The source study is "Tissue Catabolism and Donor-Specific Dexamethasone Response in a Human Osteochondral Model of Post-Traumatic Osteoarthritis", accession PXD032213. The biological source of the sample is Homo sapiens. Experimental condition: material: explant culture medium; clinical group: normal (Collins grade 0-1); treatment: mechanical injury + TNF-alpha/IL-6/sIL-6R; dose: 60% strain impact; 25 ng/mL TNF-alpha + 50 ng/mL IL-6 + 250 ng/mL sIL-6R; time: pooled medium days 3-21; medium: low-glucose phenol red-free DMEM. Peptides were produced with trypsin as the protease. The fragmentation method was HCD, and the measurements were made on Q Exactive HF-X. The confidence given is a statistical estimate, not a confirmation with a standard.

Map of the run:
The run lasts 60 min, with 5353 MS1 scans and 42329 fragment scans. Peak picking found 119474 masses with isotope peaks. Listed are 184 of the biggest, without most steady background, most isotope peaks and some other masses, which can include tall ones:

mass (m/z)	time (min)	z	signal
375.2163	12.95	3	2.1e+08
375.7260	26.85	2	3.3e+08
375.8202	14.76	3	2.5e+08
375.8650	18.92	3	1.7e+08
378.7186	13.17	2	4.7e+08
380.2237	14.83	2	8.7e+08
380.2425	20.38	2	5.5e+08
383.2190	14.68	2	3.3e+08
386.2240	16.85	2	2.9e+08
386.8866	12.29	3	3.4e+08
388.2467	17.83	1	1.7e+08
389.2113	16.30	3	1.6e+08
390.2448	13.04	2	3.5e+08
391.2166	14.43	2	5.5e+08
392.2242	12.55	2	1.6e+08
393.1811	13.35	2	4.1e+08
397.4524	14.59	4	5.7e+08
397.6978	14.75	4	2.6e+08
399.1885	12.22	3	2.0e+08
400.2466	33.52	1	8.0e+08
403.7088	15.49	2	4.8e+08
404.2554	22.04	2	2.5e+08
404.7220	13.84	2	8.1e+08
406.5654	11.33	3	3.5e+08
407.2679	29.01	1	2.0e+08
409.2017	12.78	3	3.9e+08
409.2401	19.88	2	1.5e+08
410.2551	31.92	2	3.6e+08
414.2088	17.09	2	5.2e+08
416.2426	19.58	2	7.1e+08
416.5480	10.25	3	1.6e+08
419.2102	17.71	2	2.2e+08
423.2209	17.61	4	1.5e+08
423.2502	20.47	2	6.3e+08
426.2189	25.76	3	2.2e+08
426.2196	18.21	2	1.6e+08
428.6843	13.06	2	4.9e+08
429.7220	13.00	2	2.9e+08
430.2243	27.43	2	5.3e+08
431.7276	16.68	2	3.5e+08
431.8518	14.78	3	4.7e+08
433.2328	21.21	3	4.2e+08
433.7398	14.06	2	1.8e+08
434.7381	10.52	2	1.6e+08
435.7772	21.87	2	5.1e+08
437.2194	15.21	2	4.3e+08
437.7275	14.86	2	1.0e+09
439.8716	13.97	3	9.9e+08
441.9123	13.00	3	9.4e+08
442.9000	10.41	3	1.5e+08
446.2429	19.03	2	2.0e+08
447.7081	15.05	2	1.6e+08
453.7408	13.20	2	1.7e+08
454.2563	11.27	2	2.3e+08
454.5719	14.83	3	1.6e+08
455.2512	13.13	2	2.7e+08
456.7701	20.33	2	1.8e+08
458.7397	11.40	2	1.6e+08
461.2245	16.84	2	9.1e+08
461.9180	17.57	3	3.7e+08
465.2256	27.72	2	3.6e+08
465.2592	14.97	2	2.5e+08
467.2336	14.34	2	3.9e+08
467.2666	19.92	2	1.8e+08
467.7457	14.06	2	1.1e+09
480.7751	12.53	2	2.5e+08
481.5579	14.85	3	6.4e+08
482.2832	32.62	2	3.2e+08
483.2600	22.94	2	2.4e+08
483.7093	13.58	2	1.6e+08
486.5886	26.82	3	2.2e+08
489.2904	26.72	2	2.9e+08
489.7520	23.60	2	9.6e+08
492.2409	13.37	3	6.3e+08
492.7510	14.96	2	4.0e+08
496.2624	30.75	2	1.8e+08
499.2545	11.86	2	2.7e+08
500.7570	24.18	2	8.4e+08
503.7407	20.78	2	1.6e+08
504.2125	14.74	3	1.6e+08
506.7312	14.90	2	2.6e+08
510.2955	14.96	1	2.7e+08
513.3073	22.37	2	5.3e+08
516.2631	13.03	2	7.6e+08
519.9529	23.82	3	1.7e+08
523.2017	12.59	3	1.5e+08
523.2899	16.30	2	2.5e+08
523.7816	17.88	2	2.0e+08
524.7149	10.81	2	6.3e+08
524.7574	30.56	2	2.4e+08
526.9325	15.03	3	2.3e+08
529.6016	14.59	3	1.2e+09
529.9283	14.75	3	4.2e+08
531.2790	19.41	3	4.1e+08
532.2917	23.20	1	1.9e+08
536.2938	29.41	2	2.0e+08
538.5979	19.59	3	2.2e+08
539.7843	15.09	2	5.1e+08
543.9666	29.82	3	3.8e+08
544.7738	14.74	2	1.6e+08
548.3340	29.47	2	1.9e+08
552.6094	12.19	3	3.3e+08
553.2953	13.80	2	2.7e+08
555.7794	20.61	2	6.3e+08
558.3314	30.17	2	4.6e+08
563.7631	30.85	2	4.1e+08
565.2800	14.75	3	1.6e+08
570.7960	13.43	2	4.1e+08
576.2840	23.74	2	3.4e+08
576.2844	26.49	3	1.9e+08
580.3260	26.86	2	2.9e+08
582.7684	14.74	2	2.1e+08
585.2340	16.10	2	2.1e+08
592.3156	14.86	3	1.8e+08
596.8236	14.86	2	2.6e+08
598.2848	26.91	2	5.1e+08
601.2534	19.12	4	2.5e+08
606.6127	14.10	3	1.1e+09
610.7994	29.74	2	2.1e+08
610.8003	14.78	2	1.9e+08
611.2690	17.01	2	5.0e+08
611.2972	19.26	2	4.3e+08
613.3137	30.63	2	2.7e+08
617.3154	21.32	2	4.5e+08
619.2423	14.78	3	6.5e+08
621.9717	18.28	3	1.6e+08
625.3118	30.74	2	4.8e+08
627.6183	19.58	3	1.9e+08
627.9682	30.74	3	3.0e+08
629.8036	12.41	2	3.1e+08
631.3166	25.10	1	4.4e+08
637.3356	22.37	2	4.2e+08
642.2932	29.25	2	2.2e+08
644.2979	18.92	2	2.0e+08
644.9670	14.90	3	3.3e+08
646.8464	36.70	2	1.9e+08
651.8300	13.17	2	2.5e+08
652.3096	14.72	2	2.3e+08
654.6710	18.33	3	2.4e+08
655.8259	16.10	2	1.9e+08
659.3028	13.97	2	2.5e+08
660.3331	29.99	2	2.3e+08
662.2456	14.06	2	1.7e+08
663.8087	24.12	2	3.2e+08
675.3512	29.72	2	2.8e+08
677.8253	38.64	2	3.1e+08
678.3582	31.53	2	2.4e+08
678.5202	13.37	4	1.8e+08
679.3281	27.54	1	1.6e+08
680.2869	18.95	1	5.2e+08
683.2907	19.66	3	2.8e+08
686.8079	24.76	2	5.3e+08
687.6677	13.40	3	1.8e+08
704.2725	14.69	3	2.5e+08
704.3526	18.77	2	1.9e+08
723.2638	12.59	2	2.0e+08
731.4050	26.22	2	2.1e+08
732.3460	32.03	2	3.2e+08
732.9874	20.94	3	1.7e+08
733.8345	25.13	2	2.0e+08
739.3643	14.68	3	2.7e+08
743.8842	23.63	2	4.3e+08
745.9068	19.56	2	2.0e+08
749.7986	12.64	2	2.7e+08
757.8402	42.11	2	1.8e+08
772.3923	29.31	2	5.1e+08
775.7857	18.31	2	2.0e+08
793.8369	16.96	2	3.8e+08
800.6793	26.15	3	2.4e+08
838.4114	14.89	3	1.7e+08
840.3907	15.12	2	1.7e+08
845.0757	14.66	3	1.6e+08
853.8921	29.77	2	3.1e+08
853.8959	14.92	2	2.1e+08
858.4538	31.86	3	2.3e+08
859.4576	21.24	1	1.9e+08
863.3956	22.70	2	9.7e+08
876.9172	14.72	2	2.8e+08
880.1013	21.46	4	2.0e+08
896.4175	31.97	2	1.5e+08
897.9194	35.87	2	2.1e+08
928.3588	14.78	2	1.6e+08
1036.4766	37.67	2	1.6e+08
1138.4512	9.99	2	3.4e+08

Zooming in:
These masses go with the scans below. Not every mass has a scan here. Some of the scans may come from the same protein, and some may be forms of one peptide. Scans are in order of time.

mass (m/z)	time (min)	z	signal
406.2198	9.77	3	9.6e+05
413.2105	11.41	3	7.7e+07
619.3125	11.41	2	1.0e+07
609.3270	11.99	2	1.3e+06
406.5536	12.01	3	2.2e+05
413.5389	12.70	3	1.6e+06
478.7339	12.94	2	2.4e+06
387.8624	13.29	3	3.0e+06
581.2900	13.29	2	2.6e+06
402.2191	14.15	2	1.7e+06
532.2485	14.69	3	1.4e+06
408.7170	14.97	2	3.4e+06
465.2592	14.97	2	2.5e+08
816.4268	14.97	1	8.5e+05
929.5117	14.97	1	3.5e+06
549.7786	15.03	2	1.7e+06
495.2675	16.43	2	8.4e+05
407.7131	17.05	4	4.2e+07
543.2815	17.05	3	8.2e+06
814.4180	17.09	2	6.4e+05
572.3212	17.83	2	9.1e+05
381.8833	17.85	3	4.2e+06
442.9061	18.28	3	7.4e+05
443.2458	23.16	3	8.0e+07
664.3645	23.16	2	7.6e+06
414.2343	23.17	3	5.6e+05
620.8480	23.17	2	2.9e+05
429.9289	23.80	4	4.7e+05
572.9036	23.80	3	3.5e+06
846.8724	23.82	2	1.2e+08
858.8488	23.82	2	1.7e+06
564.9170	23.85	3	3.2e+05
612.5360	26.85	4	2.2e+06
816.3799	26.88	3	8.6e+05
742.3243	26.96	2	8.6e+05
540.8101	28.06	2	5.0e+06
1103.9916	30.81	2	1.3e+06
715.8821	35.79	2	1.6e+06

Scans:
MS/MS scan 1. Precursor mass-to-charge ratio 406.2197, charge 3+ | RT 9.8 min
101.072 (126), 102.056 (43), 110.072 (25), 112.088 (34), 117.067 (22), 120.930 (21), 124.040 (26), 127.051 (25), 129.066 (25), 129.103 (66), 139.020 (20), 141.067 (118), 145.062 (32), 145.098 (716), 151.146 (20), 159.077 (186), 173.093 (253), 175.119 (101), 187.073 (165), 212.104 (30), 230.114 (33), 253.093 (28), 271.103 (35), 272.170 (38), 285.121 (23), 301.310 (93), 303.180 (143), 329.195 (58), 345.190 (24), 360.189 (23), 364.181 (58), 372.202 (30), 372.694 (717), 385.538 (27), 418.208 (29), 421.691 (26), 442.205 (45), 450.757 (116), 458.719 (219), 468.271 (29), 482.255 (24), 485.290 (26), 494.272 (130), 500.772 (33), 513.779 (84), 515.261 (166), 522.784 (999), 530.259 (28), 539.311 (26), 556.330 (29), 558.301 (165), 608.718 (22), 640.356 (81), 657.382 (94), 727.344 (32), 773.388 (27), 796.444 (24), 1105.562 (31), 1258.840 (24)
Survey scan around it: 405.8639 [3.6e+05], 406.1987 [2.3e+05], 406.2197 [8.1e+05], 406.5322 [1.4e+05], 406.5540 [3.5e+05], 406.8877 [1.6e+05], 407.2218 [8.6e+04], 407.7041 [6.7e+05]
Candidate sequences:
- TAGSSGVTAGRPR (very high, 99%)
From: Protein-lysine 6-oxidase (LOX, P28300)
Assigned peaks: 522.78: y11^2+, 145.10: a2, 173.09: b2, 558.30: y12^2+, 494.27: y10^2+, 101.07: int(AG-CO), 450.76: y9^2+, 175.12: y1, 657.38: y6, 513.78: y11-H2O^2+, 640.36: y6-NH3, 329.20: y6^2+, 272.17: y2, 112.09: imm(R-NH3), 230.11: b3, 145.06: int(GS), 212.10: b3-H2O, 556.33: y5, 468.27: y4-NH3, 539.31: y5-NH3, 485.29: y4, 127.05: int(GS-H2O), 129.07: int(AG), 796.44: y8-NH3, 117.07: int(GS-CO)

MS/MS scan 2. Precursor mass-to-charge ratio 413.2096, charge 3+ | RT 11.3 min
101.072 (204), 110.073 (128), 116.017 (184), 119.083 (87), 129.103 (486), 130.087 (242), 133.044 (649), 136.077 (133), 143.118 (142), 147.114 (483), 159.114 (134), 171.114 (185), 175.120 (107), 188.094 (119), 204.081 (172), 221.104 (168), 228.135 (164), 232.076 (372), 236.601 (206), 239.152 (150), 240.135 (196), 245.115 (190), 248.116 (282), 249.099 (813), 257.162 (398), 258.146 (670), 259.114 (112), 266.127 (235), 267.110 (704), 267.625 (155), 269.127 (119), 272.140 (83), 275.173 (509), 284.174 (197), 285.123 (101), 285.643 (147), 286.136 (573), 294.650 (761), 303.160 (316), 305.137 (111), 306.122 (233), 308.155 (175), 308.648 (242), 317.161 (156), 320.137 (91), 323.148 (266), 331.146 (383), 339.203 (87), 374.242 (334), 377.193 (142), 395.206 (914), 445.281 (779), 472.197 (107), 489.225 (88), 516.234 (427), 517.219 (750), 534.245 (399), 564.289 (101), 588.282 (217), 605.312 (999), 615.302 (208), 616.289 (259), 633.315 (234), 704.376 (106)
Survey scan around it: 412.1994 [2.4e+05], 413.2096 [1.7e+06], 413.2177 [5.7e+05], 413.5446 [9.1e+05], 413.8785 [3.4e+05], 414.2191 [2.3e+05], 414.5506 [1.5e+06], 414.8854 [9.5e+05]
Candidate sequences:
- QHGPNVC(cam)AVQK (very high, 99%)
From: Transforming growth factor-beta-induced protein ig-h3 (TGFBI, Q15582)
Assigned peaks: 605.31: y5, 249.10: b2-NH3, 445.28: y4, 294.65: y5-NH3^2+, 517.22: b5-NH3, 258.15: y2-NH3, 133.04: imm(C(cam)), 275.17: y2, 129.10: y1-H2O, 147.11: y1, 516.23: b5-H2O, 534.25: b5, 257.16: y2-H2O, 331.15: int(VC(cam)A), 232.08: int(C(cam)A), 374.24: y3, 303.16: y5^2+, 248.12: b2-H2O, 323.15: b3, 616.29: b6-NH3, 130.09: y1-NH3, 308.65: b6-NH3^2+, 266.13: b2, 633.32: b6, 306.12: b3-NH3, 588.28: y5-NH3, 615.30: b6-H2O, 101.07: a1, 171.11: int(AV), 308.16: b6-H2O^2+, 204.08: int(C(cam)A-CO), 228.14: int(VQ), 317.16: b6^2+, 267.63: b5^2+, 143.12: int(AV-CO), 110.07: imm(H), 269.13: int(GPN), 259.11: b5-NH3^2+, 305.14: b3-H2O, 704.38: y6

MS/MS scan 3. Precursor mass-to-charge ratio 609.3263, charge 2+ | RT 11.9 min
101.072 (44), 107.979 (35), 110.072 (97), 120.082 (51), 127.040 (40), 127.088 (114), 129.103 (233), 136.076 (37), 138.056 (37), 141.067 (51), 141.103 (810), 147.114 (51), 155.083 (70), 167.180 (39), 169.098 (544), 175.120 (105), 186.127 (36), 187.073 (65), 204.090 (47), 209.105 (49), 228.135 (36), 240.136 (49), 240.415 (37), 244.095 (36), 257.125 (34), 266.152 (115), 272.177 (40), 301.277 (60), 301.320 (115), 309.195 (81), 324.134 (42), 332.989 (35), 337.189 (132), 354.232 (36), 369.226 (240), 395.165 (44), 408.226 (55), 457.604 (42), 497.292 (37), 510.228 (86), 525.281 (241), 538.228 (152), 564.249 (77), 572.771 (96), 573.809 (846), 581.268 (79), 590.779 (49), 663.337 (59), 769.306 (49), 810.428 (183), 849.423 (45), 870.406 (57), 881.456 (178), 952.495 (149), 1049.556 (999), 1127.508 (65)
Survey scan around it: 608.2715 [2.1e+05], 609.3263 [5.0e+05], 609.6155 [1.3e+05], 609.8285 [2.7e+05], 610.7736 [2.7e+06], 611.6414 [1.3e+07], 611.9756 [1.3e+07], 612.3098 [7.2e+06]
Candidate sequences:
- APPAAGQQQPPR (very high, 99%)
From: Protein-lysine 6-oxidase (LOX, P28300)
Assigned peaks: 1049.56: y10, 573.81: y11^2+, 141.10: a2, 169.10: b2, 525.28: y10^2+, 369.23: y3, 810.43: y7, 881.46: y8, 952.50: y9, 337.19: b4, 266.15: b3, 175.12: y1, 309.20: a4, 408.23: b5, 240.14: int(PAA), 849.42: b9, 101.07: imm(Q), 272.18: y2, 497.29: y4, 257.13: int(QQ)

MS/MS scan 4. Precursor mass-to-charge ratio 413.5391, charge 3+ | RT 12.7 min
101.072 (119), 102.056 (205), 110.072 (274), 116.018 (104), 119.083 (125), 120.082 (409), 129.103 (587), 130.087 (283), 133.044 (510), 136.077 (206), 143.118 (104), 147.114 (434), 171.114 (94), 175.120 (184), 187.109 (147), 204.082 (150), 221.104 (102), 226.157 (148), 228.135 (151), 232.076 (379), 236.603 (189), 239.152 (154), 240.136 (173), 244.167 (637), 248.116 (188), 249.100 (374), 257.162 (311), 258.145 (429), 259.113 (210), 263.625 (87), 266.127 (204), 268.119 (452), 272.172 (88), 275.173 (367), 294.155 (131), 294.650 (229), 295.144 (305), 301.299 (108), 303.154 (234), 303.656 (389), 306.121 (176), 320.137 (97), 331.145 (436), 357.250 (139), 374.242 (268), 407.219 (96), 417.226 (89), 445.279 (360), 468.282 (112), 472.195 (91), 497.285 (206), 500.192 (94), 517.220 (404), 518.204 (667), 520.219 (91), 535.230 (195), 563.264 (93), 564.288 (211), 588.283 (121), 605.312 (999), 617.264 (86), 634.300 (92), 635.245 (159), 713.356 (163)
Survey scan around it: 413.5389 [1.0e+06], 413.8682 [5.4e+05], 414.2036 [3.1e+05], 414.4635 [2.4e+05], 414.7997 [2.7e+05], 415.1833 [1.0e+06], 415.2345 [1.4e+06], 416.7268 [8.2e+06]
Relative to scan 2, this peptide measures about 0.99 Da heavier. Recurring here: that scan's b2, y1, y2, y3, y4 and y5. Moved by the same mass, divided by the ion's charge: scan 2's b5 to 535.23, b5^2+ to 268.12, b6 to 634.30.
Candidate sequences:
- QHGPN(deam)VC(cam)AVQK (high, 95%)
From: Transforming growth factor-beta-induced protein ig-h3 (TGFBI, Q15582)
Assigned peaks: 605.31: y5, 518.20: b5-NH3, 129.10: y1-H2O, 133.04: imm(C(cam)), 268.12: b5^2+, 331.15: int(VC(cam)A), 147.11: y1, 258.15: y2-NH3, 517.22: b5-H2O, 232.08: int(C(cam)A), 249.10: b2-NH3, 275.17: y2, 445.28: y4, 257.16: y2-H2O, 130.09: y1-NH3, 110.07: imm(H), 374.24: y3, 294.65: y5-NH3^2+, 259.11: b5-H2O^2+, 266.13: b2, 535.23: b5, 248.12: b2-H2O, 306.12: b3-NH3, 228.14: int(VQ), 204.08: int(C(cam)A-CO), 588.28: y5-NH3, 101.07: a1, 143.12: int(AV-CO), 171.11: int(AV), 634.30: b6

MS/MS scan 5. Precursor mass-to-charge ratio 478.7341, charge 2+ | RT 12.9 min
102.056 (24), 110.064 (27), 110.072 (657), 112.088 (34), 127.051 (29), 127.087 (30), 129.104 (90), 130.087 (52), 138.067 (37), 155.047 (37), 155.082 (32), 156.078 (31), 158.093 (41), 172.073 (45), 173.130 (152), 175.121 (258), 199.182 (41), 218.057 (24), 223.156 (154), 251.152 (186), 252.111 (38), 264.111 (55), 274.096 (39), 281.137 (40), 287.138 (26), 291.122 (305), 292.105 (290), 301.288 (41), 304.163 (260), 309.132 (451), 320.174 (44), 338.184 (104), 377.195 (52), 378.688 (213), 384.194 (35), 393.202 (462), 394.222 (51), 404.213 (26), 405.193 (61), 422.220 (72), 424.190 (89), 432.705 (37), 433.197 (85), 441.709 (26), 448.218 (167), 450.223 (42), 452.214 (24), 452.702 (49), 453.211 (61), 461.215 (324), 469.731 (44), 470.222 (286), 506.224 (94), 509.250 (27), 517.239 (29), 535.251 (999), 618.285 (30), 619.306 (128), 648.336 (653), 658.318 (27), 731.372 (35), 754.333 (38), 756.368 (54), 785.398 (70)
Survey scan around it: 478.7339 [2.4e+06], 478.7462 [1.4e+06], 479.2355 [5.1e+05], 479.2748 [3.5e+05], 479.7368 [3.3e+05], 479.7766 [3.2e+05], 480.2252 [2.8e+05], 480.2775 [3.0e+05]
Candidate sequences:
- GNHLSGSER (very high, 99%)
From: Transforming growth factor-beta-induced protein ig-h3 (TGFBI, Q15582)
Assigned peaks: 535.25: y5, 110.07: imm(H), 648.34: y6, 393.20: y7^2+, 309.13: b3, 291.12: b3-H2O, 292.11: b3-NH3, 470.22: precursor-NH3^2+, 304.16: y2, 175.12: y1, 251.15: int(HL), 448.22: y4, 223.16: int(HL-CO), 338.18: int(HLS), 422.22: b4, 785.40: y7, 405.19: b4-NH3, 394.22: a4, 172.07: b2, 320.17: int(HLS-H2O), 469.73: precursor-H2O^2+, 450.22: y8^2+, 158.09: y1-NH3, 281.14: a3, 252.11: int(NH), 155.05: b2-NH3, 384.19: y7-H2O^2+, 112.09: imm(R-NH3), 517.24: y5-H2O, 509.25: b5, 287.14: y2-NH3, 441.71: y8-NH3^2+, 102.06: imm(E)

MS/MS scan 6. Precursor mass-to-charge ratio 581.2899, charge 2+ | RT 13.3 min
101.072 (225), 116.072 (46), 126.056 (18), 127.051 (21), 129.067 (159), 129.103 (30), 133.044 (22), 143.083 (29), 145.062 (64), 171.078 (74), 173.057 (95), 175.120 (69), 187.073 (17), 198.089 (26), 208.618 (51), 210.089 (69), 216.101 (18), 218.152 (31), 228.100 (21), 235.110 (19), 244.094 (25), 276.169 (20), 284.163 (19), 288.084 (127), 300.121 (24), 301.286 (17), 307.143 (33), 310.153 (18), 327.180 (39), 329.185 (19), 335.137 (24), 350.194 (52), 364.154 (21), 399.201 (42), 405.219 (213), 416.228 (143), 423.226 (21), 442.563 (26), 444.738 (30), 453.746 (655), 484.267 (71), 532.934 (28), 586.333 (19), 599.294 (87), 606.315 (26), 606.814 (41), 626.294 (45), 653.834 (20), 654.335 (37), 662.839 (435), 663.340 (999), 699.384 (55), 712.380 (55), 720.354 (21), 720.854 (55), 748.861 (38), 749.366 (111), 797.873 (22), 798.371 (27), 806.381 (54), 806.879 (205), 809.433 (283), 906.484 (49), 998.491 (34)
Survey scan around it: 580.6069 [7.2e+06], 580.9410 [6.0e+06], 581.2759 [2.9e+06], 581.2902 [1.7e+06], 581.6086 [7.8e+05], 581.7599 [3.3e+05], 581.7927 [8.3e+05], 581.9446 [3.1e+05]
Candidate sequences:
- DGT(-h2o)PPIDAHTR (high, 85%)
From: Transforming growth factor-beta-induced protein ig-h3 (TGFBI, Q15582)
Assigned peaks: 453.75: y8^2+, 809.43: y7, 405.22: y7^2+, 173.06: b2, 599.29: y5, 484.27: y4, 175.12: y1, 145.06: a2, 712.38: y6, 906.48: y8, 444.74: y8-H2O^2+, 335.14: b4-H2O, 423.23: int(PPID), 228.10: a3, 276.17: y2, 310.15: int(AHT)

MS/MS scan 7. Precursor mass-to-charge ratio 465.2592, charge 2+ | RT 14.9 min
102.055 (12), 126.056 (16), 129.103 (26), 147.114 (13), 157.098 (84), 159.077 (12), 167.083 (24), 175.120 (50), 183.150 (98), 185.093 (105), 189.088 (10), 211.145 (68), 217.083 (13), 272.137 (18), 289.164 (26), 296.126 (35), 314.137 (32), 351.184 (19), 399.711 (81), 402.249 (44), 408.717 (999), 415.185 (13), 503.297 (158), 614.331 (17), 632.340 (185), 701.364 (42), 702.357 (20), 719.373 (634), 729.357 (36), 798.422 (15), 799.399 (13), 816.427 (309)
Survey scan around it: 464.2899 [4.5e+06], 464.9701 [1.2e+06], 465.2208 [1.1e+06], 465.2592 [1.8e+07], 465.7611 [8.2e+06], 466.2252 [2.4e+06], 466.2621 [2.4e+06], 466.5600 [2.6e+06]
Candidate sequences:
- IPSETLNR (very high, 99%)
From: Transforming growth factor-beta-induced protein ig-h3 (TGFBI, Q15582)
Assigned peaks: 408.72: y7^2+, 719.37: y6, 816.43: y7, 632.34: y5, 503.30: y4, 185.09: int(PS), 183.15: a2, 157.10: int(PS-CO), 399.71: y7-H2O^2+, 211.15: b2, 175.12: y1, 402.25: y3, 701.36: y6-H2O, 296.13: int(PSE-H2O), 314.14: int(PSE), 289.16: y2, 167.08: int(PS-H2O), 351.18: y6-H2O^2+, 272.14: y2-NH3, 614.33: y5-H2O, 798.42: y7-H2O, 415.19: int(PSET), 217.08: int(SE), 799.40: y7-NH3, 102.06: imm(E), 189.09: int(SE-CO)

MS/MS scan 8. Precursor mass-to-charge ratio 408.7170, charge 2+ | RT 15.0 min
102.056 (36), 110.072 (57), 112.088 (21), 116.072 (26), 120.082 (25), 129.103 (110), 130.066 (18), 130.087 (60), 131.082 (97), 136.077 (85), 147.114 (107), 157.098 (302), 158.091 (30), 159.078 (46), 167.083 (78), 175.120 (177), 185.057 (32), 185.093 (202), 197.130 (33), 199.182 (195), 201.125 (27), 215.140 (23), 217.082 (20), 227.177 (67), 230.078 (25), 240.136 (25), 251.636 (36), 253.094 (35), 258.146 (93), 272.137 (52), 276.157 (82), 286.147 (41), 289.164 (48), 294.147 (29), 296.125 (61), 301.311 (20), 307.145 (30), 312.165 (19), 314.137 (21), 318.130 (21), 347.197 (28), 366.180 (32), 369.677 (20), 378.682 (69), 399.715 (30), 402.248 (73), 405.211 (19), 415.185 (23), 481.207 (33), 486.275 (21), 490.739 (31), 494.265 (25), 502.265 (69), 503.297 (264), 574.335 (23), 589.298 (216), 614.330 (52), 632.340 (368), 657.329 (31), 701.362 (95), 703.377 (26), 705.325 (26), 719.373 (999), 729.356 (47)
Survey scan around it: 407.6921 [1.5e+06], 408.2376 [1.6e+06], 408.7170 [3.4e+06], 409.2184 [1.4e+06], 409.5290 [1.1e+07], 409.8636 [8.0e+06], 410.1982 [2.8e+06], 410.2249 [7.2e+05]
Compared with scan 7, the neutral mass is about 113.08 Da lighter. The two peak together, so the shorter may have broken off the longer in the ion source. The peaks in common include that scan's y1, y2, y3, y4, y5 and y6.
Candidate sequences:
- PSETLNR (very high, 99%)
From: Transforming growth factor-beta-induced protein ig-h3 (TGFBI, Q15582)
Assigned peaks: 719.37: y6, 632.34: y5, 157.10: a2, 503.30: y4, 185.09: b2, 175.12: y1, 701.36: y6-H2O, 167.08: b2-H2O, 402.25: y3, 296.13: b3-H2O, 272.14: y2-NH3, 614.33: y5-H2O, 289.16: y2, 102.06: imm(E), 197.13: int(TL-H2O), 158.09: y1-NH3, 399.72: precursor-H2O^2+, 215.14: int(TL), 415.19: b4, 314.14: b3, 486.28: y4-NH3, 112.09: imm(R-NH3), 318.13: int(SET), 217.08: int(SE)

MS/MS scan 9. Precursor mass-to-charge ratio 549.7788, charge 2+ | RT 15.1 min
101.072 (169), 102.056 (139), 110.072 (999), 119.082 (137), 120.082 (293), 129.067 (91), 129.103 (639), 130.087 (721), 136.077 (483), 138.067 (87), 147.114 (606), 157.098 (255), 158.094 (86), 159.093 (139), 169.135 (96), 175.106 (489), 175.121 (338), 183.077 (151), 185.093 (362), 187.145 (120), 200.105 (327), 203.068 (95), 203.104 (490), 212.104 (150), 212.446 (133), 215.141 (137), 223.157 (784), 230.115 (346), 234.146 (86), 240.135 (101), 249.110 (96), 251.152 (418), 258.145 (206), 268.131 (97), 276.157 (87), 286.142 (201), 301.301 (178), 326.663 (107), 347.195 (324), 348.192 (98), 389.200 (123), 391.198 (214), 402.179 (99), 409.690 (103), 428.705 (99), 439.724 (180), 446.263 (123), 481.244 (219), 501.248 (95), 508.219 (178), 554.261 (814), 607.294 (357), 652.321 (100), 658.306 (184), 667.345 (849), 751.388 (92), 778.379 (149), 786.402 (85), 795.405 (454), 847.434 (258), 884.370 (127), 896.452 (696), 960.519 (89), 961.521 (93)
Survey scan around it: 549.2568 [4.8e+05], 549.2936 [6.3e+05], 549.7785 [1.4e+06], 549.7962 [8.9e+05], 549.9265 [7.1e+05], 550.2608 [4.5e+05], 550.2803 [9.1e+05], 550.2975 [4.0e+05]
Candidate sequences:
- TTTQLYTDR (very high, 99%)
From: Transforming growth factor-beta-induced protein ig-h3 (TGFBI, Q15582)
Assigned peaks: 667.35: y5, 554.26: y4, 896.45: y7, 203.10: b2, 136.08: imm(Y), 795.41: y6, 185.09: b2-H2O, 175.12: y1, 391.20: y3, 286.14: b3-H2O, 439.72: y7-H2O^2+, 101.07: imm(Q), 778.38: y6-NH3, 389.20: y6-H2O^2+, 276.16: a3, 158.09: y1-NH3

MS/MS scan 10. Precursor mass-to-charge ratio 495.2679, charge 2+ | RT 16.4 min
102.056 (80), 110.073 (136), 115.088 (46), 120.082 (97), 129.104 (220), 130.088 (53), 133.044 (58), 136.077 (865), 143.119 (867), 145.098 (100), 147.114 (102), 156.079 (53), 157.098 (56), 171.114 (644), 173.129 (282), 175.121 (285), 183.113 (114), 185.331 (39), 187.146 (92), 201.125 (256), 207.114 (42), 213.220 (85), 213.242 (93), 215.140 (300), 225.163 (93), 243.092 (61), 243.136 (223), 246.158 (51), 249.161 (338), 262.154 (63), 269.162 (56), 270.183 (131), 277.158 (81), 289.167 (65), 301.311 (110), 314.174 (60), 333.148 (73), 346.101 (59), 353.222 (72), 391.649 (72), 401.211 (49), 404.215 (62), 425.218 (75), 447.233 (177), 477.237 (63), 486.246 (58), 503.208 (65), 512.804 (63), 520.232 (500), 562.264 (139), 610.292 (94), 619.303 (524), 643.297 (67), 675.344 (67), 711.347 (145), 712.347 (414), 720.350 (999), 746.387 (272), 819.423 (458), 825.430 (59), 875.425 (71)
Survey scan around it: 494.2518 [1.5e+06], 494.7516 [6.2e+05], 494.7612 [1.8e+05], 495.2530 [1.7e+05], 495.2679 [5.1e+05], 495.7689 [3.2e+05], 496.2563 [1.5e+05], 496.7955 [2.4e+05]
Candidate sequences:
- GIVTVNC(cam)AR (very high, 99%)
From: Transforming growth factor-beta-induced protein ig-h3 (TGFBI, Q15582)
Assigned peaks: 720.35: y6, 143.12: a2, 171.11: b2, 619.30: y5, 520.23: y4, 819.42: y7, 175.12: y1, 173.13: int(VT-CO), 201.13: int(VT), 270.18: b3, 183.11: int(VT-H2O), 353.22: b4-H2O, 503.21: y4-NH3, 133.04: imm(C(cam)), 246.16: y2, 401.21: y7-H2O^2+

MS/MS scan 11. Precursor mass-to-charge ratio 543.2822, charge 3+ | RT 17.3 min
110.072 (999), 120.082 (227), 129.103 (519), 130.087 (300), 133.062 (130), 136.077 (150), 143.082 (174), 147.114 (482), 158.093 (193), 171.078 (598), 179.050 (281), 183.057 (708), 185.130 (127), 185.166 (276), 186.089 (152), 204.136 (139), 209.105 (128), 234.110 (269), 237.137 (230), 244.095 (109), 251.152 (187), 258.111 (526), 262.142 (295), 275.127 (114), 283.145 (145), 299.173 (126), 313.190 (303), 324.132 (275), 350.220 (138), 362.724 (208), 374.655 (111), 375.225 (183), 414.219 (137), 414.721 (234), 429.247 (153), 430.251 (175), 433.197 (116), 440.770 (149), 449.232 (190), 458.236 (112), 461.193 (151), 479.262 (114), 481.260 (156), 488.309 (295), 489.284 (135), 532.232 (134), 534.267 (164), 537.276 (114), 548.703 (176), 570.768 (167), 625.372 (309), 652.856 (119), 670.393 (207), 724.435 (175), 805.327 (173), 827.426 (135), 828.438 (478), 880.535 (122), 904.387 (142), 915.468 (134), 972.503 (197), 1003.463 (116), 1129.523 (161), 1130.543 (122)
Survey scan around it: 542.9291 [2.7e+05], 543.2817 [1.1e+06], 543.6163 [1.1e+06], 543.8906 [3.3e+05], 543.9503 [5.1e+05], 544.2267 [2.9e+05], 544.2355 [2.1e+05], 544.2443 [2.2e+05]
Candidate sequences:
- ADHHATN(deam)GVVHLIDK (high, 95%)
From: Transforming growth factor-beta-induced protein ig-h3 (TGFBI, Q15582)
Assigned peaks: 110.07: imm(H), 129.10: y1-H2O, 147.11: y1, 625.37: y5, 313.19: y5^2+, 130.09: y1-NH3, 488.31: y4, 262.14: y2, 324.13: b3, 362.72: y6^2+, 375.23: y3, 724.44: y6, 805.33: b8, 570.77: b11^2+, 481.26: y13^3+, 461.19: b4, 440.77: y8^2+, 904.39: b9, 350.22: int(VHL), 489.28: y9-H2O^2+, 532.23: b5, 880.54: y8, 652.86: y12^2+, 433.20: a4, 1003.46: b10, 537.28: precursor-H2O^3+, 479.26: int(HLID), 374.66: b7^2+

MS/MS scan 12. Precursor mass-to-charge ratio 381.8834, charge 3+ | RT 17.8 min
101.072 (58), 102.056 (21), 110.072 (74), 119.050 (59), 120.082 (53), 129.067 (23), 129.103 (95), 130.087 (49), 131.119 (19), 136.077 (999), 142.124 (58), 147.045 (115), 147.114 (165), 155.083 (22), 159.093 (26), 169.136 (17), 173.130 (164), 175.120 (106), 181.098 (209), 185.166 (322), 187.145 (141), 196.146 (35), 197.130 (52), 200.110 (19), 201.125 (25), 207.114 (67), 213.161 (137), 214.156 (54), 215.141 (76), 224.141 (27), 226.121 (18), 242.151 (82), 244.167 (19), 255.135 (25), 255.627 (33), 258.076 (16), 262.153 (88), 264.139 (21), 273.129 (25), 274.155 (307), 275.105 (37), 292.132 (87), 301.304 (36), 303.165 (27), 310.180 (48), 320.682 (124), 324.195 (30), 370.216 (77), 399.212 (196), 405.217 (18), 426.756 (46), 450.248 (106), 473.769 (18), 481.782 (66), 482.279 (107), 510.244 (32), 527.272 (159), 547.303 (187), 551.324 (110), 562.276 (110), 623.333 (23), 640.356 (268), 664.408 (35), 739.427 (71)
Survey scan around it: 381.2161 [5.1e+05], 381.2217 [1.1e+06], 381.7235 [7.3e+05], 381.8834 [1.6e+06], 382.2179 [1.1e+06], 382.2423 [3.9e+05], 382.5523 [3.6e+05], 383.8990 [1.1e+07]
Candidate sequences:
- YQLVLQHSR (very high, 99%)
From: Transforming growth factor-beta-induced protein ig-h3 (TGFBI, Q15582)
Assigned peaks: 136.08: imm(Y), 185.17: int(LV-CO), 640.36: y5, 399.21: y3, 527.27: y4, 213.16: int(LV), 320.68: y5^2+, 482.28: y8-NH3^2+, 175.12: y1, 262.15: y2, 292.13: b2, 242.15: int(QL), 370.22: y6^2+, 110.07: imm(H), 739.43: y6, 481.78: y8-H2O^2+, 101.07: imm(Q), 214.16: int(QL-CO), 426.76: y7^2+, 275.11: b2-NH3, 255.63: y4-NH3^2+, 510.24: y4-NH3, 255.14: y4-H2O^2+, 623.33: y5-NH3, 264.14: y4^2+, 200.11: y3^2+, 405.22: b3

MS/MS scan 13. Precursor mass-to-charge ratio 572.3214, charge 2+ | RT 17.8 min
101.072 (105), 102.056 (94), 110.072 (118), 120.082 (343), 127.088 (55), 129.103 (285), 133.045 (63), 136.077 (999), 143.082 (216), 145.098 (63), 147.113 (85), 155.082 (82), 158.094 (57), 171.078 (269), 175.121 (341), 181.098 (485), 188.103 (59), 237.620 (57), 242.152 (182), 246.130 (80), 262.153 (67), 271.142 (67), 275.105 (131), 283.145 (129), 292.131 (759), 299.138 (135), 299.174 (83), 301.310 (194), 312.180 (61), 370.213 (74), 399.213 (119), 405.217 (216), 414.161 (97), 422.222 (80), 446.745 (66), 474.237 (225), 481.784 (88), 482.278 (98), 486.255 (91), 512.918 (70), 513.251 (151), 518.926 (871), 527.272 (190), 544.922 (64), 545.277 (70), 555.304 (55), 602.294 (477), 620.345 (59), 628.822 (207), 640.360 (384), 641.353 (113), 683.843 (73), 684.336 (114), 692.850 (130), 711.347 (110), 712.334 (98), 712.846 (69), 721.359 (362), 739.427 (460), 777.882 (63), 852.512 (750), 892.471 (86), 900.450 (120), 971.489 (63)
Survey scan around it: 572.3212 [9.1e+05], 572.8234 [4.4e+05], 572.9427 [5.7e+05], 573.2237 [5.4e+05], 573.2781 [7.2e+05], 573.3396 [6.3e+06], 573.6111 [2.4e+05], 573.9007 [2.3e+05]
The same neutral mass as scan 12, at another charge and at about the same time. Shared peaks include that scan's b3, y1, y2, y3, y4, y5, y6 and y6^2+.
Candidate sequences:
- YQLVLQHSR (very high, 99%)
From: Transforming growth factor-beta-induced protein ig-h3 (TGFBI, Q15582)
Assigned peaks: 136.08: imm(Y), 292.13: b2, 852.51: y7, 739.43: y6, 640.36: y5, 175.12: y1, 405.22: b3, 527.27: y4, 242.15: int(QL), 275.11: b2-NH3, 399.21: y3, 110.07: imm(H), 101.07: imm(Q), 482.28: y8-NH3^2+, 481.78: y8-H2O^2+, 370.21: y6^2+, 262.15: y2, 158.09: y1-NH3

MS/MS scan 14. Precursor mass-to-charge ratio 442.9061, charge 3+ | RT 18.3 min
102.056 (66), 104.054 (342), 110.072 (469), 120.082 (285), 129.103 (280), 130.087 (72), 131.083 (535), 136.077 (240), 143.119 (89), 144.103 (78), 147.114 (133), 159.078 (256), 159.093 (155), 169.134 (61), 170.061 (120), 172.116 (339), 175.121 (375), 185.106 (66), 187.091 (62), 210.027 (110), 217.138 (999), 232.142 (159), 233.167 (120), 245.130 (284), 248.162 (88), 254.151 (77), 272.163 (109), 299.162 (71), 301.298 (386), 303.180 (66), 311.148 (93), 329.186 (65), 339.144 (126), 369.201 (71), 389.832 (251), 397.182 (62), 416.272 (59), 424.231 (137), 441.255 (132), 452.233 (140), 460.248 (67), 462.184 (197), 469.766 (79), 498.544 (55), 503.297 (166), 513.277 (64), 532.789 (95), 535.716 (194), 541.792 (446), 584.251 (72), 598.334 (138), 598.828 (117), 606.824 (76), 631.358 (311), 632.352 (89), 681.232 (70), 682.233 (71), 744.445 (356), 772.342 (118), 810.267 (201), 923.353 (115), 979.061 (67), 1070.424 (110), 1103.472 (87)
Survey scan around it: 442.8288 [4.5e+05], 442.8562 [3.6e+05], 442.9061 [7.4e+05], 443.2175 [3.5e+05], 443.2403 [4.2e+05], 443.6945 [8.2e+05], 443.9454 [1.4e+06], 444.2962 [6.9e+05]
Candidate sequences:
- MIGSGHLQSLQR (very high, 99%)
From: Macrophage colony-stimulating factor 1 (CSF1, P09603)
Assigned peaks: 217.14: a2, 110.07: imm(H), 541.79: y10^2+, 175.12: y1, 744.45: y6, 104.05: imm(M), 631.36: y5, 245.13: b2, 503.30: y4, 598.33: y11^2+, 441.26: y7^2+, 339.14: int(GSGH), 532.79: y10-H2O^2+, 469.77: y8^2+, 303.18: y2, 329.19: int(LQS), 513.28: y9^2+

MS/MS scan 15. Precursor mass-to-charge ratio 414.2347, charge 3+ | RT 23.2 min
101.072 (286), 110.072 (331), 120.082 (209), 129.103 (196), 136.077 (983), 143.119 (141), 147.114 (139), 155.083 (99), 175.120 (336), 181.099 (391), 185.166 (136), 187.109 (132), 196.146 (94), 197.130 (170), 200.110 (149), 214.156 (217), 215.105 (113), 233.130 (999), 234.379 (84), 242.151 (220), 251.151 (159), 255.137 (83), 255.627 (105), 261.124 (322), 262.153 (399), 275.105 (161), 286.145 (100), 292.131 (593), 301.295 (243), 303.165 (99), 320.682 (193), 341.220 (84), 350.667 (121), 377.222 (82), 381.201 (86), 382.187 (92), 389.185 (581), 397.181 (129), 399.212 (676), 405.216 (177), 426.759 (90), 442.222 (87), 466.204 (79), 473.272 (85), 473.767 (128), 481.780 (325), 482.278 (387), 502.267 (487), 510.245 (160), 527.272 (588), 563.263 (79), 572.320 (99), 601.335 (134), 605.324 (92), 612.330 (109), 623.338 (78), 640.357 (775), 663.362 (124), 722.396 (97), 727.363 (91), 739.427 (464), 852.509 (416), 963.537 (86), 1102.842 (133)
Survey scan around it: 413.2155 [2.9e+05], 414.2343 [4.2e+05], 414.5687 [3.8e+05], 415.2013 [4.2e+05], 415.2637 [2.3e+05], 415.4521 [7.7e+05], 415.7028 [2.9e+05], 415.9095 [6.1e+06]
Against scan 12, the neutral mass is about 97.05 Da heavier. The peaks in common include that scan's y2, y3, y3^2+, y4, y5, y5^2+, y6 and y7^2+. Shifted by that mass: that scan's b2 to 389.19 (b3 here), b3 to 502.27 (b4 here).
Candidate sequences:
- PYQLVLQHSR (very high, 99%)
From: Transforming growth factor-beta-induced protein ig-h3 (TGFBI, Q15582)
Assigned peaks: 233.13: a2, 136.08: imm(Y), 640.36: y5, 399.21: y3, 292.13: int(YQ), 527.27: y4, 389.19: b3, 502.27: b4, 739.43: y6, 852.51: y7, 262.15: y2, 482.28: y8-NH3^2+, 175.12: y1, 110.07: imm(H), 481.78: y8-H2O^2+, 261.12: b2, 101.07: imm(Q), 242.15: int(QL), 214.16: int(QL-CO), 320.68: y5^2+, 405.22: int(YQL), 510.25: y4-NH3, 200.11: y3^2+, 601.34: b5, 255.63: y4-NH3^2+, 572.32: y9^2+, 722.40: y6-NH3, 382.19: y3-NH3, 426.76: y7^2+, 381.20: y3-H2O, 963.54: y8-NH3, 341.22: int(QLV), 255.14: y4-H2O^2+

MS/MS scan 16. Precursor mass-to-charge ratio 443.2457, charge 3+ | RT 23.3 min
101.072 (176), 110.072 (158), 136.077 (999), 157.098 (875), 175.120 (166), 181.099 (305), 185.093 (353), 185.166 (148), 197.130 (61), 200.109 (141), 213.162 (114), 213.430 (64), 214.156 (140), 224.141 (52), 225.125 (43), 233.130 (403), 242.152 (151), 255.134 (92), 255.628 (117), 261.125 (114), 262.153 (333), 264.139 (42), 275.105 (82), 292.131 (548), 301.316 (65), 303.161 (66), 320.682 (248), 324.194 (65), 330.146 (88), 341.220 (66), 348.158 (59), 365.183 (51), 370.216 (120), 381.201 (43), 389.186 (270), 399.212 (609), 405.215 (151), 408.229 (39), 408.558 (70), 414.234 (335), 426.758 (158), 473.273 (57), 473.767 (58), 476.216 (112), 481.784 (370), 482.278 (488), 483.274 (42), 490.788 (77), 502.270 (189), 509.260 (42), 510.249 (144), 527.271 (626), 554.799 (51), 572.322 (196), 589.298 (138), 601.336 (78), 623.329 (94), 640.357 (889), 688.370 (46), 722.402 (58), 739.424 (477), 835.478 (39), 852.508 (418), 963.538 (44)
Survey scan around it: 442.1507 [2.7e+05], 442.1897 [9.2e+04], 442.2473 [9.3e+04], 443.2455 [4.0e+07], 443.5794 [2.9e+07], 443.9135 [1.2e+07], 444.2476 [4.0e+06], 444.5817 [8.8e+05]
Relative to scan 15, the neutral mass is about 87.03 Da heavier. The two peak together, so the shorter may have broken off the longer in the ion source. Shared peaks include scan 15's y3^2+, y4, y5, y5^2+, y6, y7, y7^2+ and y9^2+. Shifted by that mass: scan 15's b2 to 348.16 (b3 here), b3 to 476.22 (b4 here), b4 to 589.30 (b5 here), b5 to 688.37 (b6 here).
Candidate sequences:
- SPYQLVLQHSR (very high, 99%)
From: Transforming growth factor-beta-induced protein ig-h3 (TGFBI, Q15582)
Assigned peaks: 136.08: imm(Y), 640.36: y5, 157.10: a2, 527.27: y4, 399.21: y3, 292.13: int(YQ), 482.28: y8-NH3^2+, 739.42: y6, 852.51: y7, 233.13: int(PY-CO), 481.78: y8-H2O^2+, 185.09: b2, 414.23: y10^3+, 262.15: y2, 389.19: int(PYQ), 320.68: y5^2+, 572.32: y9^2+, 502.27: int(PYQL), 101.07: imm(Q), 175.12: y1, 110.07: imm(H), 426.76: y7^2+, 242.15: int(QL), 405.22: int(YQL), 185.17: int(LV-CO), 510.25: y4-NH3, 200.11: y3^2+, 214.16: int(QL-CO), 589.30: b5, 370.22: y6^2+, 255.63: y4-NH3^2+, 213.16: int(LV), 261.13: int(PY), 476.22: b4, 623.33: y5-NH3, 255.13: y4-H2O^2+, 330.15: b3-H2O, 601.34: int(PYQLV), 490.79: y8^2+, 341.22: int(QLV), 348.16: b3, 722.40: y6-NH3, 688.37: b6, 963.54: y8-NH3, 381.20: y3-H2O, 509.26: y4-H2O, 264.14: y4^2+, 835.48: y7-NH3

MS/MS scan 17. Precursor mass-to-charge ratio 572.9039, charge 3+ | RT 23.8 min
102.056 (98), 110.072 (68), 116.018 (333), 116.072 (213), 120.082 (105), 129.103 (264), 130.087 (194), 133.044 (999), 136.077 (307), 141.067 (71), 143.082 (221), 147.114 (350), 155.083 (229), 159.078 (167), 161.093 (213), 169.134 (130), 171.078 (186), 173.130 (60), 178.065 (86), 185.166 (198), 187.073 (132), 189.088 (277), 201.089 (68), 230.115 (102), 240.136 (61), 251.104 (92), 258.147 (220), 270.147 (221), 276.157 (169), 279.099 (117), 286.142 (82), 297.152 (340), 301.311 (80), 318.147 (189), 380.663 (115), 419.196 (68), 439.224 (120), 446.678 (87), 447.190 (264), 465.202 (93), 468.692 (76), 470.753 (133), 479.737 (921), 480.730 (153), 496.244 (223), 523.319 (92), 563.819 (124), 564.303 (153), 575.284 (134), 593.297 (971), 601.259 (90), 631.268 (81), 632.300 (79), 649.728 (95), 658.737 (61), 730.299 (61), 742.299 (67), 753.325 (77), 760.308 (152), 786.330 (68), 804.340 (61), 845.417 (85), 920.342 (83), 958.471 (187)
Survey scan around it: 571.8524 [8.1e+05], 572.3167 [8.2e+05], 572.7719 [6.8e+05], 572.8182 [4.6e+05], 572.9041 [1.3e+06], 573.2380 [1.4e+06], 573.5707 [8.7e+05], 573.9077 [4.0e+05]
Candidate sequences:
- STVISYEC(cam)C(cam)PGYEK + an aluminium ion in place of three protons (+23.958 Da) (site open) (high, 90%)
From: Transforming growth factor-beta-induced protein ig-h3 (TGFBI, Q15582)
Assigned peaks: 133.04: imm(C(cam)), 593.30: y5, 147.11: y1, 297.15: y5^2+, 136.08: imm(Y), 189.09: b2, 129.10: y1-H2O, 447.19: int(PGYE), 496.24: y4, 270.15: b3-H2O, 258.15: y2-H2O, 161.09: a2, 130.09: y1-NH3, 318.15: int(PGY), 171.08: b2-H2O, 276.16: y2, 575.28: y5-H2O, 439.22: y3, 102.06: imm(E), 649.73: y10-H2O^2+, 753.33: y6, 786.33: b7-H2O, 804.34: b7, 658.74: y10^2+

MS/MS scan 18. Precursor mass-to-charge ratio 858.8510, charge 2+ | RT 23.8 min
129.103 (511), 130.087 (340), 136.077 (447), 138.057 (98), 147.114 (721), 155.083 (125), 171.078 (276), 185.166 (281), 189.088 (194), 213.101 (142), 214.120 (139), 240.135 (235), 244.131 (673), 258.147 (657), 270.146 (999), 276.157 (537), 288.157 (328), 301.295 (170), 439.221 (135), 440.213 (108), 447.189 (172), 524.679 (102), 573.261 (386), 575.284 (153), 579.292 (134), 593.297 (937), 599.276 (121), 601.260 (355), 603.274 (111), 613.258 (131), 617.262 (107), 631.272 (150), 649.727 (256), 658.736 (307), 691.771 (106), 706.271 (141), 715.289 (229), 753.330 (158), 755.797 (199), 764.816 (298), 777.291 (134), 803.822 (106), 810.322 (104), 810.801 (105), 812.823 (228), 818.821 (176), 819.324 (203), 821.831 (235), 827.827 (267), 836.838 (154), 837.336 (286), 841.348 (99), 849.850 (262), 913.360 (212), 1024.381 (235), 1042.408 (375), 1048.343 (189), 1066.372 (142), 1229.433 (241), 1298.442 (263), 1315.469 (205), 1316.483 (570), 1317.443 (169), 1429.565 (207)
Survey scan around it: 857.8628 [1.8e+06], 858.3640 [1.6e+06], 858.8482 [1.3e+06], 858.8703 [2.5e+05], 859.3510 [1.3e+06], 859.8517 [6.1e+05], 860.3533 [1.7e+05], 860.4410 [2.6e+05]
Same neutral mass as scan 17, in a different charge state and at about the same time. Shared peaks include that scan's b2, y1, y2, y3, y5, y6 and y10^2+.
Candidate sequences:
- STVISYEC(cam)C(cam)PGYEK and an aluminium ion in place of three protons (+23.958 Da), position not fixed by the fragments (high, 90%)
From: Transforming growth factor-beta-induced protein ig-h3 (TGFBI, Q15582)
Assigned peaks: 270.15: b3-H2O, 593.30: y5, 147.11: y1, 258.15: y2-H2O, 276.16: y2, 129.10: y1-H2O, 136.08: imm(Y), 130.09: y1-NH3, 288.16: b3, 658.74: y10^2+, 764.82: y12^2+, 171.08: b2-H2O, 1298.44: y10-H2O, 849.85: precursor-H2O^2+, 649.73: y10-H2O^2+, 1229.43: y9, 913.36: y7, 755.80: y12-H2O^2+, 189.09: b2, 1048.34: y8-H2O, 447.19: int(PGYE), 753.33: y6, 575.28: y5-H2O, 1066.37: y8, 706.27: y11-H2O^2+, 439.22: y3, 155.08: int(PG), 524.68: y8-H2O^2+

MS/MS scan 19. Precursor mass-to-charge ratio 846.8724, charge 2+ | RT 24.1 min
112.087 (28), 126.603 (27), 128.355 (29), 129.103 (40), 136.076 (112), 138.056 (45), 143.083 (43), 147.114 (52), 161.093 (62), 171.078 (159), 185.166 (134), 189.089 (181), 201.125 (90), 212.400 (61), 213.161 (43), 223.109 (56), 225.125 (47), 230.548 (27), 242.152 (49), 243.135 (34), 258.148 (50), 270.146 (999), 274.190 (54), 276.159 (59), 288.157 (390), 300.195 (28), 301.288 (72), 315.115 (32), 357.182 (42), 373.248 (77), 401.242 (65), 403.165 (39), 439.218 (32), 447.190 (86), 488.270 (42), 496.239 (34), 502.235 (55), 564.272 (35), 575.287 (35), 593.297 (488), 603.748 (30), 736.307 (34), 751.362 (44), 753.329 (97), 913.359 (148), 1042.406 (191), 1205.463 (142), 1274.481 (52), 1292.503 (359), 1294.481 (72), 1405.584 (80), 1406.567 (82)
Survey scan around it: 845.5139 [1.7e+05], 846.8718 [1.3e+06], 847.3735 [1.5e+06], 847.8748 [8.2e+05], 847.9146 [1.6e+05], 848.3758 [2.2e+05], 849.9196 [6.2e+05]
Against scan 18, the neutral mass is about 23.96 Da lighter. The peaks in common include that scan's b2, b3, y1, y2, y3, y5, y6 and y7. Moved by the same mass: that scan's y8 to 1042.41, y9 to 1205.46.
Candidate sequences:
- STVISYEC(cam)C(cam)PGYEK (very high, 99%)
From: Transforming growth factor-beta-induced protein ig-h3 (TGFBI, Q15582)
Assigned peaks: 270.15: b3-H2O, 593.30: y5, 288.16: b3, 1292.50: y10, 1042.41: y8, 189.09: b2, 171.08: b2-H2O, 913.36: y7, 1205.46: y9, 185.17: int(VI-CO), 136.08: imm(Y), 753.33: y6, 201.13: int(TV), 447.19: int(PGYE), 1405.58: y11, 373.25: a4, 401.24: b4, 161.09: a2, 276.16: y2, 147.11: y1, 1274.48: y10-H2O, 258.15: y2-H2O, 213.16: int(VI), 488.27: b5, 129.10: y1-H2O, 575.29: y5-H2O, 736.31: y6-NH3, 496.24: y4, 439.22: y3, 315.12: int(C(cam)PG), 300.20: int(VIS)

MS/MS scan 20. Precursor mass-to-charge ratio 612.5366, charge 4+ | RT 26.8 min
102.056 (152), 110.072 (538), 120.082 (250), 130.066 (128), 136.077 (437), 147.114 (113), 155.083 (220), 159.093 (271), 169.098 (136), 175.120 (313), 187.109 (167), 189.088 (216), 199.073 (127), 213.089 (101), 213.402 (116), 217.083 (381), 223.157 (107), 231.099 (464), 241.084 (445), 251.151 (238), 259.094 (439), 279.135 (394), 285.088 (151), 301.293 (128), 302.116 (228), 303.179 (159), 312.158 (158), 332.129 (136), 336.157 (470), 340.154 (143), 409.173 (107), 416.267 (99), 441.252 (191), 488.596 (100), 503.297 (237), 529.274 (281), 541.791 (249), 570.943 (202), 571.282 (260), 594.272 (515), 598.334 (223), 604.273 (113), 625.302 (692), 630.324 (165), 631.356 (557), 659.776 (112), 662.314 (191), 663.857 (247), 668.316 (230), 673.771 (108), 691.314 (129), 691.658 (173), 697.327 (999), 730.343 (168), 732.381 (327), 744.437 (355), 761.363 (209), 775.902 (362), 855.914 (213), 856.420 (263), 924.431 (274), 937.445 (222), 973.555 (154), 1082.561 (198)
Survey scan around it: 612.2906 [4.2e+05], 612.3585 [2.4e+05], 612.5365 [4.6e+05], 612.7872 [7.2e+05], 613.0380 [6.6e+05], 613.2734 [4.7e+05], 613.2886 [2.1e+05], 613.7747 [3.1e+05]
Against scan 14, the neutral mass is about 1120.42 Da heavier. Shared peaks include that scan's y1, y2, y4, y5, y6, y7^2+, y10^2+ and y11^2+.
Candidate sequences:
- EEVSEYC(cam)SHMIGSGHLQSLQR (very high, 99%)
From: Macrophage colony-stimulating factor 1 (CSF1, P09603)
Assigned peaks: 697.33: y18^3+, 625.30: y16^3+, 631.36: y5, 110.07: imm(H), 231.10: a2, 241.08: b2-H2O, 259.09: b2, 136.08: imm(Y), 217.08: int(SE), 775.90: y14^2+, 744.44: y6, 732.38: y13^2+, 175.12: y1, 856.42: y15^2+ iso1, 571.28: y15^3+ iso1, 541.79: y10^2+, 663.86: y12^2+, 251.15: int(HL), 503.30: y4, 668.32: y17^3+, 598.33: y11^2+, 937.45: y16^2+, 189.09: int(SE-CO), 855.91: y15^2+, 570.94: y15^3+, 1082.56: y10, 441.25: y7^2+, 730.34: y19^3+, 187.11: int(VS), 303.18: y2, 102.06: a1, 340.15: b3-H2O, 169.10: int(VS-H2O), 199.07: int(SE-H2O), 223.16: int(HL-CO), 488.60: y13^3+, 416.27: y3

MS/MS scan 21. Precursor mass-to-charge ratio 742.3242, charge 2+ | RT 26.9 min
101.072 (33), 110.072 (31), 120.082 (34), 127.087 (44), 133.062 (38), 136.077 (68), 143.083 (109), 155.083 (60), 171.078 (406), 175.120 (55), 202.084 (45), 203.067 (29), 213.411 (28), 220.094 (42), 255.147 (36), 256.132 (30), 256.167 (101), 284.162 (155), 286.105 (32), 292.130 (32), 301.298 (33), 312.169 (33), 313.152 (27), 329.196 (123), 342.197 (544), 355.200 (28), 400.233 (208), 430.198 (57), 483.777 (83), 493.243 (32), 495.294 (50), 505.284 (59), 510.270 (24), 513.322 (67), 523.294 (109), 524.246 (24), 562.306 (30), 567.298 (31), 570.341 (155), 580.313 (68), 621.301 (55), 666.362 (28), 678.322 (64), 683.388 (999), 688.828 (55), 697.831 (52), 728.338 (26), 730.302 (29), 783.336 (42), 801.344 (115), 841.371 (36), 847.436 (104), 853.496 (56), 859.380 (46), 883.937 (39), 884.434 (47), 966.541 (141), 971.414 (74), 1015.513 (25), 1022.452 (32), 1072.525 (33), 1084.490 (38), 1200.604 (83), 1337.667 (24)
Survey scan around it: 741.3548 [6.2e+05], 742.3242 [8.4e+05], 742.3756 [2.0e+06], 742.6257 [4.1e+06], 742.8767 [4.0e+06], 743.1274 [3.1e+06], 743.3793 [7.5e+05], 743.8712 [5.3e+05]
Candidate sequences:
- HGMTLTSMYQNSN (moderate, 75%)
From: Transforming growth factor-beta-induced protein ig-h3 (TGFBI, Q15582), if the peptide is right
Assigned peaks: 136.08: imm(Y), 430.20: b8^2+, 859.38: b8, 202.08: y2-H2O, 220.09: y2, 133.06: y1, 841.37: b8-H2O, 101.07: imm(Q), 1022.45: b9, 110.07: imm(H), 203.07: y2-NH3, 728.34: b7

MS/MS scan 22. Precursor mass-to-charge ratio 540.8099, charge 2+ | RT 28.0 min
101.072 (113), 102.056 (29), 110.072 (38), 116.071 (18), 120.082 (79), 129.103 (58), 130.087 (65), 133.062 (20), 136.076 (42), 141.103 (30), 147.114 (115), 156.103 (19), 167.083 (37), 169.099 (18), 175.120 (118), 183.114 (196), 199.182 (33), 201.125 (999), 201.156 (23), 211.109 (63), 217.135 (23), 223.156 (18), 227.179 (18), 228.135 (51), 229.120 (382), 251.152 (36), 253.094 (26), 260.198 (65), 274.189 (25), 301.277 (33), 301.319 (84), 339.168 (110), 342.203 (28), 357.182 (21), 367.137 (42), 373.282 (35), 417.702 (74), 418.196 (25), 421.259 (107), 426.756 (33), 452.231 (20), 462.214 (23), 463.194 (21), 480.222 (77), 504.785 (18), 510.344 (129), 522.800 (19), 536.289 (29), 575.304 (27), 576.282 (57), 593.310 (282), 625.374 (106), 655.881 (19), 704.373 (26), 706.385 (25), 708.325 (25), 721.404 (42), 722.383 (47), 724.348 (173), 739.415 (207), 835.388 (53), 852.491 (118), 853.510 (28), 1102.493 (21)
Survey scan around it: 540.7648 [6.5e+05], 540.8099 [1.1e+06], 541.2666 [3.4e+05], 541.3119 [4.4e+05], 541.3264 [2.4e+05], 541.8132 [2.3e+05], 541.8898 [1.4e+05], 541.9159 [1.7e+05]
Candidate sequences:
- DLLNN(deam)HILK (very high, 98%)
From: Transforming growth factor-beta-induced protein ig-h3 (TGFBI, Q15582)
Assigned peaks: 201.13: a2, 229.12: b2, 739.42: y6, 510.34: y4, 852.49: y7, 147.11: y1, 625.37: y5, 480.22: int(LNN(deam)H), 260.20: y2, 130.09: y1-NH3, 211.11: b2-H2O, 129.10: y1-H2O, 228.14: int(LN), 722.38: y6-NH3, 367.14: int(NN(deam)H), 110.07: imm(H), 251.15: int(HI), 373.28: y3, 199.18: int(LL-CO), 426.76: y7^2+, 342.20: b3, 253.09: int(N(deam)H), 708.33: b6, 227.18: int(LL), 223.16: int(HI-CO)

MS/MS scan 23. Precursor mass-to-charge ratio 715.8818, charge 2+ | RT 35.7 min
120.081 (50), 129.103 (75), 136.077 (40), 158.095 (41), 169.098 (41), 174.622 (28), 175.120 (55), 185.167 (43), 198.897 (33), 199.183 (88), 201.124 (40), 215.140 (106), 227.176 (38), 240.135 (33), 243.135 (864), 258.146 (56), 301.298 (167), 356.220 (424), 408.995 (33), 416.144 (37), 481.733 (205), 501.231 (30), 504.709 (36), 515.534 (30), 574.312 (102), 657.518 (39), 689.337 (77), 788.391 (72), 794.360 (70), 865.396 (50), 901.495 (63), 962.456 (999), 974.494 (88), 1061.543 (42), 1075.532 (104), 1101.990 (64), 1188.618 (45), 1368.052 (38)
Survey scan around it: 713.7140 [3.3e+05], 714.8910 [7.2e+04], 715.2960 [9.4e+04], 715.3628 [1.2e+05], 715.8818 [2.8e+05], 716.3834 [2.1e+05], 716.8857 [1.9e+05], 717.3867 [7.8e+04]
Candidate sequences:
- LEIIPASQFC(cam)PR (very high, 99%)
From: C-X-C motif chemokine 10 (CXCL10, P02778)
Assigned peaks: 962.46: y8, 243.14: b2, 356.22: b3, 481.73: y8^2+, 215.14: a2, 1075.53: y9, 199.18: int(II-CO), 794.36: y6, 175.12: y1, 865.40: y7, 120.08: imm(F), 1188.62: y10, 158.10: y1-NH3, 169.10: int(PA), 227.18: int(II)

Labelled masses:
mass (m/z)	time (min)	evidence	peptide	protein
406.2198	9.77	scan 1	TAGSSGVTAGRPR	LOX
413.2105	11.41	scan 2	QHGPNVC(cam)AVQK	TGFBI
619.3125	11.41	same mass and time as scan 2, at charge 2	QHGPNVC(cam)AVQK	TGFBI
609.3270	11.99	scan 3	APPAAGQQQPPR	LOX
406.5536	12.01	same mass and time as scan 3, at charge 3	APPAAGQQQPPR	LOX
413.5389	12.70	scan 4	QHGPN(deam)VC(cam)AVQK	TGFBI
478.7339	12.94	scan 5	GNHLSGSER	TGFBI
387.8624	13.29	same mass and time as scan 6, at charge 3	DGT(-h2o)PPIDAHTR	TGFBI
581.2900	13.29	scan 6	DGT(-h2o)PPIDAHTR	TGFBI
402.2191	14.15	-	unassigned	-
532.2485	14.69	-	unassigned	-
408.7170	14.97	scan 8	PSETLNR	TGFBI
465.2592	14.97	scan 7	IPSETLNR	TGFBI
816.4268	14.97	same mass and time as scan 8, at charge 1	PSETLNR	TGFBI
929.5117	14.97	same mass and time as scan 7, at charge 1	IPSETLNR	TGFBI
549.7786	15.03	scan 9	TTTQLYTDR	TGFBI
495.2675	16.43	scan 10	GIVTVNC(cam)AR	TGFBI
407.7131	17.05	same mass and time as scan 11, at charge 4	ADHHATN(deam)GVVHLIDK	TGFBI
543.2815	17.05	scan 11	ADHHATN(deam)GVVHLIDK	TGFBI
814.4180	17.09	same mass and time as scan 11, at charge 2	ADHHATN(deam)GVVHLIDK	TGFBI
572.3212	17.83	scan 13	YQLVLQHSR	TGFBI
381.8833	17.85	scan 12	YQLVLQHSR	TGFBI
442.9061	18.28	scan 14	MIGSGHLQSLQR	CSF1
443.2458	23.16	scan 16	SPYQLVLQHSR	TGFBI
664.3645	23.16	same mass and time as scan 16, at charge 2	SPYQLVLQHSR	TGFBI
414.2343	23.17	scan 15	PYQLVLQHSR	TGFBI
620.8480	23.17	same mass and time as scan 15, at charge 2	PYQLVLQHSR	TGFBI
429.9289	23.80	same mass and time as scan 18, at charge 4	STVISYEC(cam)C(cam)PGYEK with an aluminium ion in place of three protons (+23.958 Da); the site is not settled	TGFBI
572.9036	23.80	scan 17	STVISYEC(cam)C(cam)PGYEK + an aluminium ion in place of three protons (+23.958 Da) (site open)	TGFBI
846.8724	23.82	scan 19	STVISYEC(cam)C(cam)PGYEK	TGFBI
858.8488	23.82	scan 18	STVISYEC(cam)C(cam)PGYEK plus an aluminium ion in place of three protons (+23.958 Da), site not determined	TGFBI
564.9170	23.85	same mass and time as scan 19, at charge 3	STVISYEC(cam)C(cam)PGYEK	TGFBI
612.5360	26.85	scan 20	EEVSEYC(cam)SHMIGSGHLQSLQR	CSF1
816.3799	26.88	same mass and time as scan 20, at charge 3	EEVSEYC(cam)SHMIGSGHLQSLQR	CSF1
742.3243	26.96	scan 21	HGMTLTSMYQNSN (uncertain)	TGFBI, if the peptide is right
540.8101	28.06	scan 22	DLLNN(deam)HILK	TGFBI
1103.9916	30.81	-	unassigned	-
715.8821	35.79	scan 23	LEIIPASQFC(cam)PR	CXCL10

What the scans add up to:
- Scans 1 and 3: 2 peptides of Protein-lysine 6-oxidase (LOX, P28300). These scans cover residues 22-33 and 106-118 of its 417 residues.
- Scans 2, 4, 5, 6, 7, 8, 9, 10, 11, 12, 13, 15, 16, 17, 18, 19 and 22: 13 peptides of Transforming growth factor-beta-induced protein ig-h3 (TGFBI, Q15582). These scans cover residues 28-38, 43-53, 77-90, 116-124, 208-216, 220-234, 288-295, 305-313, 401-409 and 422-432 of its 683 residues. Scan 21 may belong here too.
- Scans 14 and 20: 2 peptides of Macrophage colony-stimulating factor 1 (CSF1, P09603). These scans cover residues 33-53 of its 554 residues.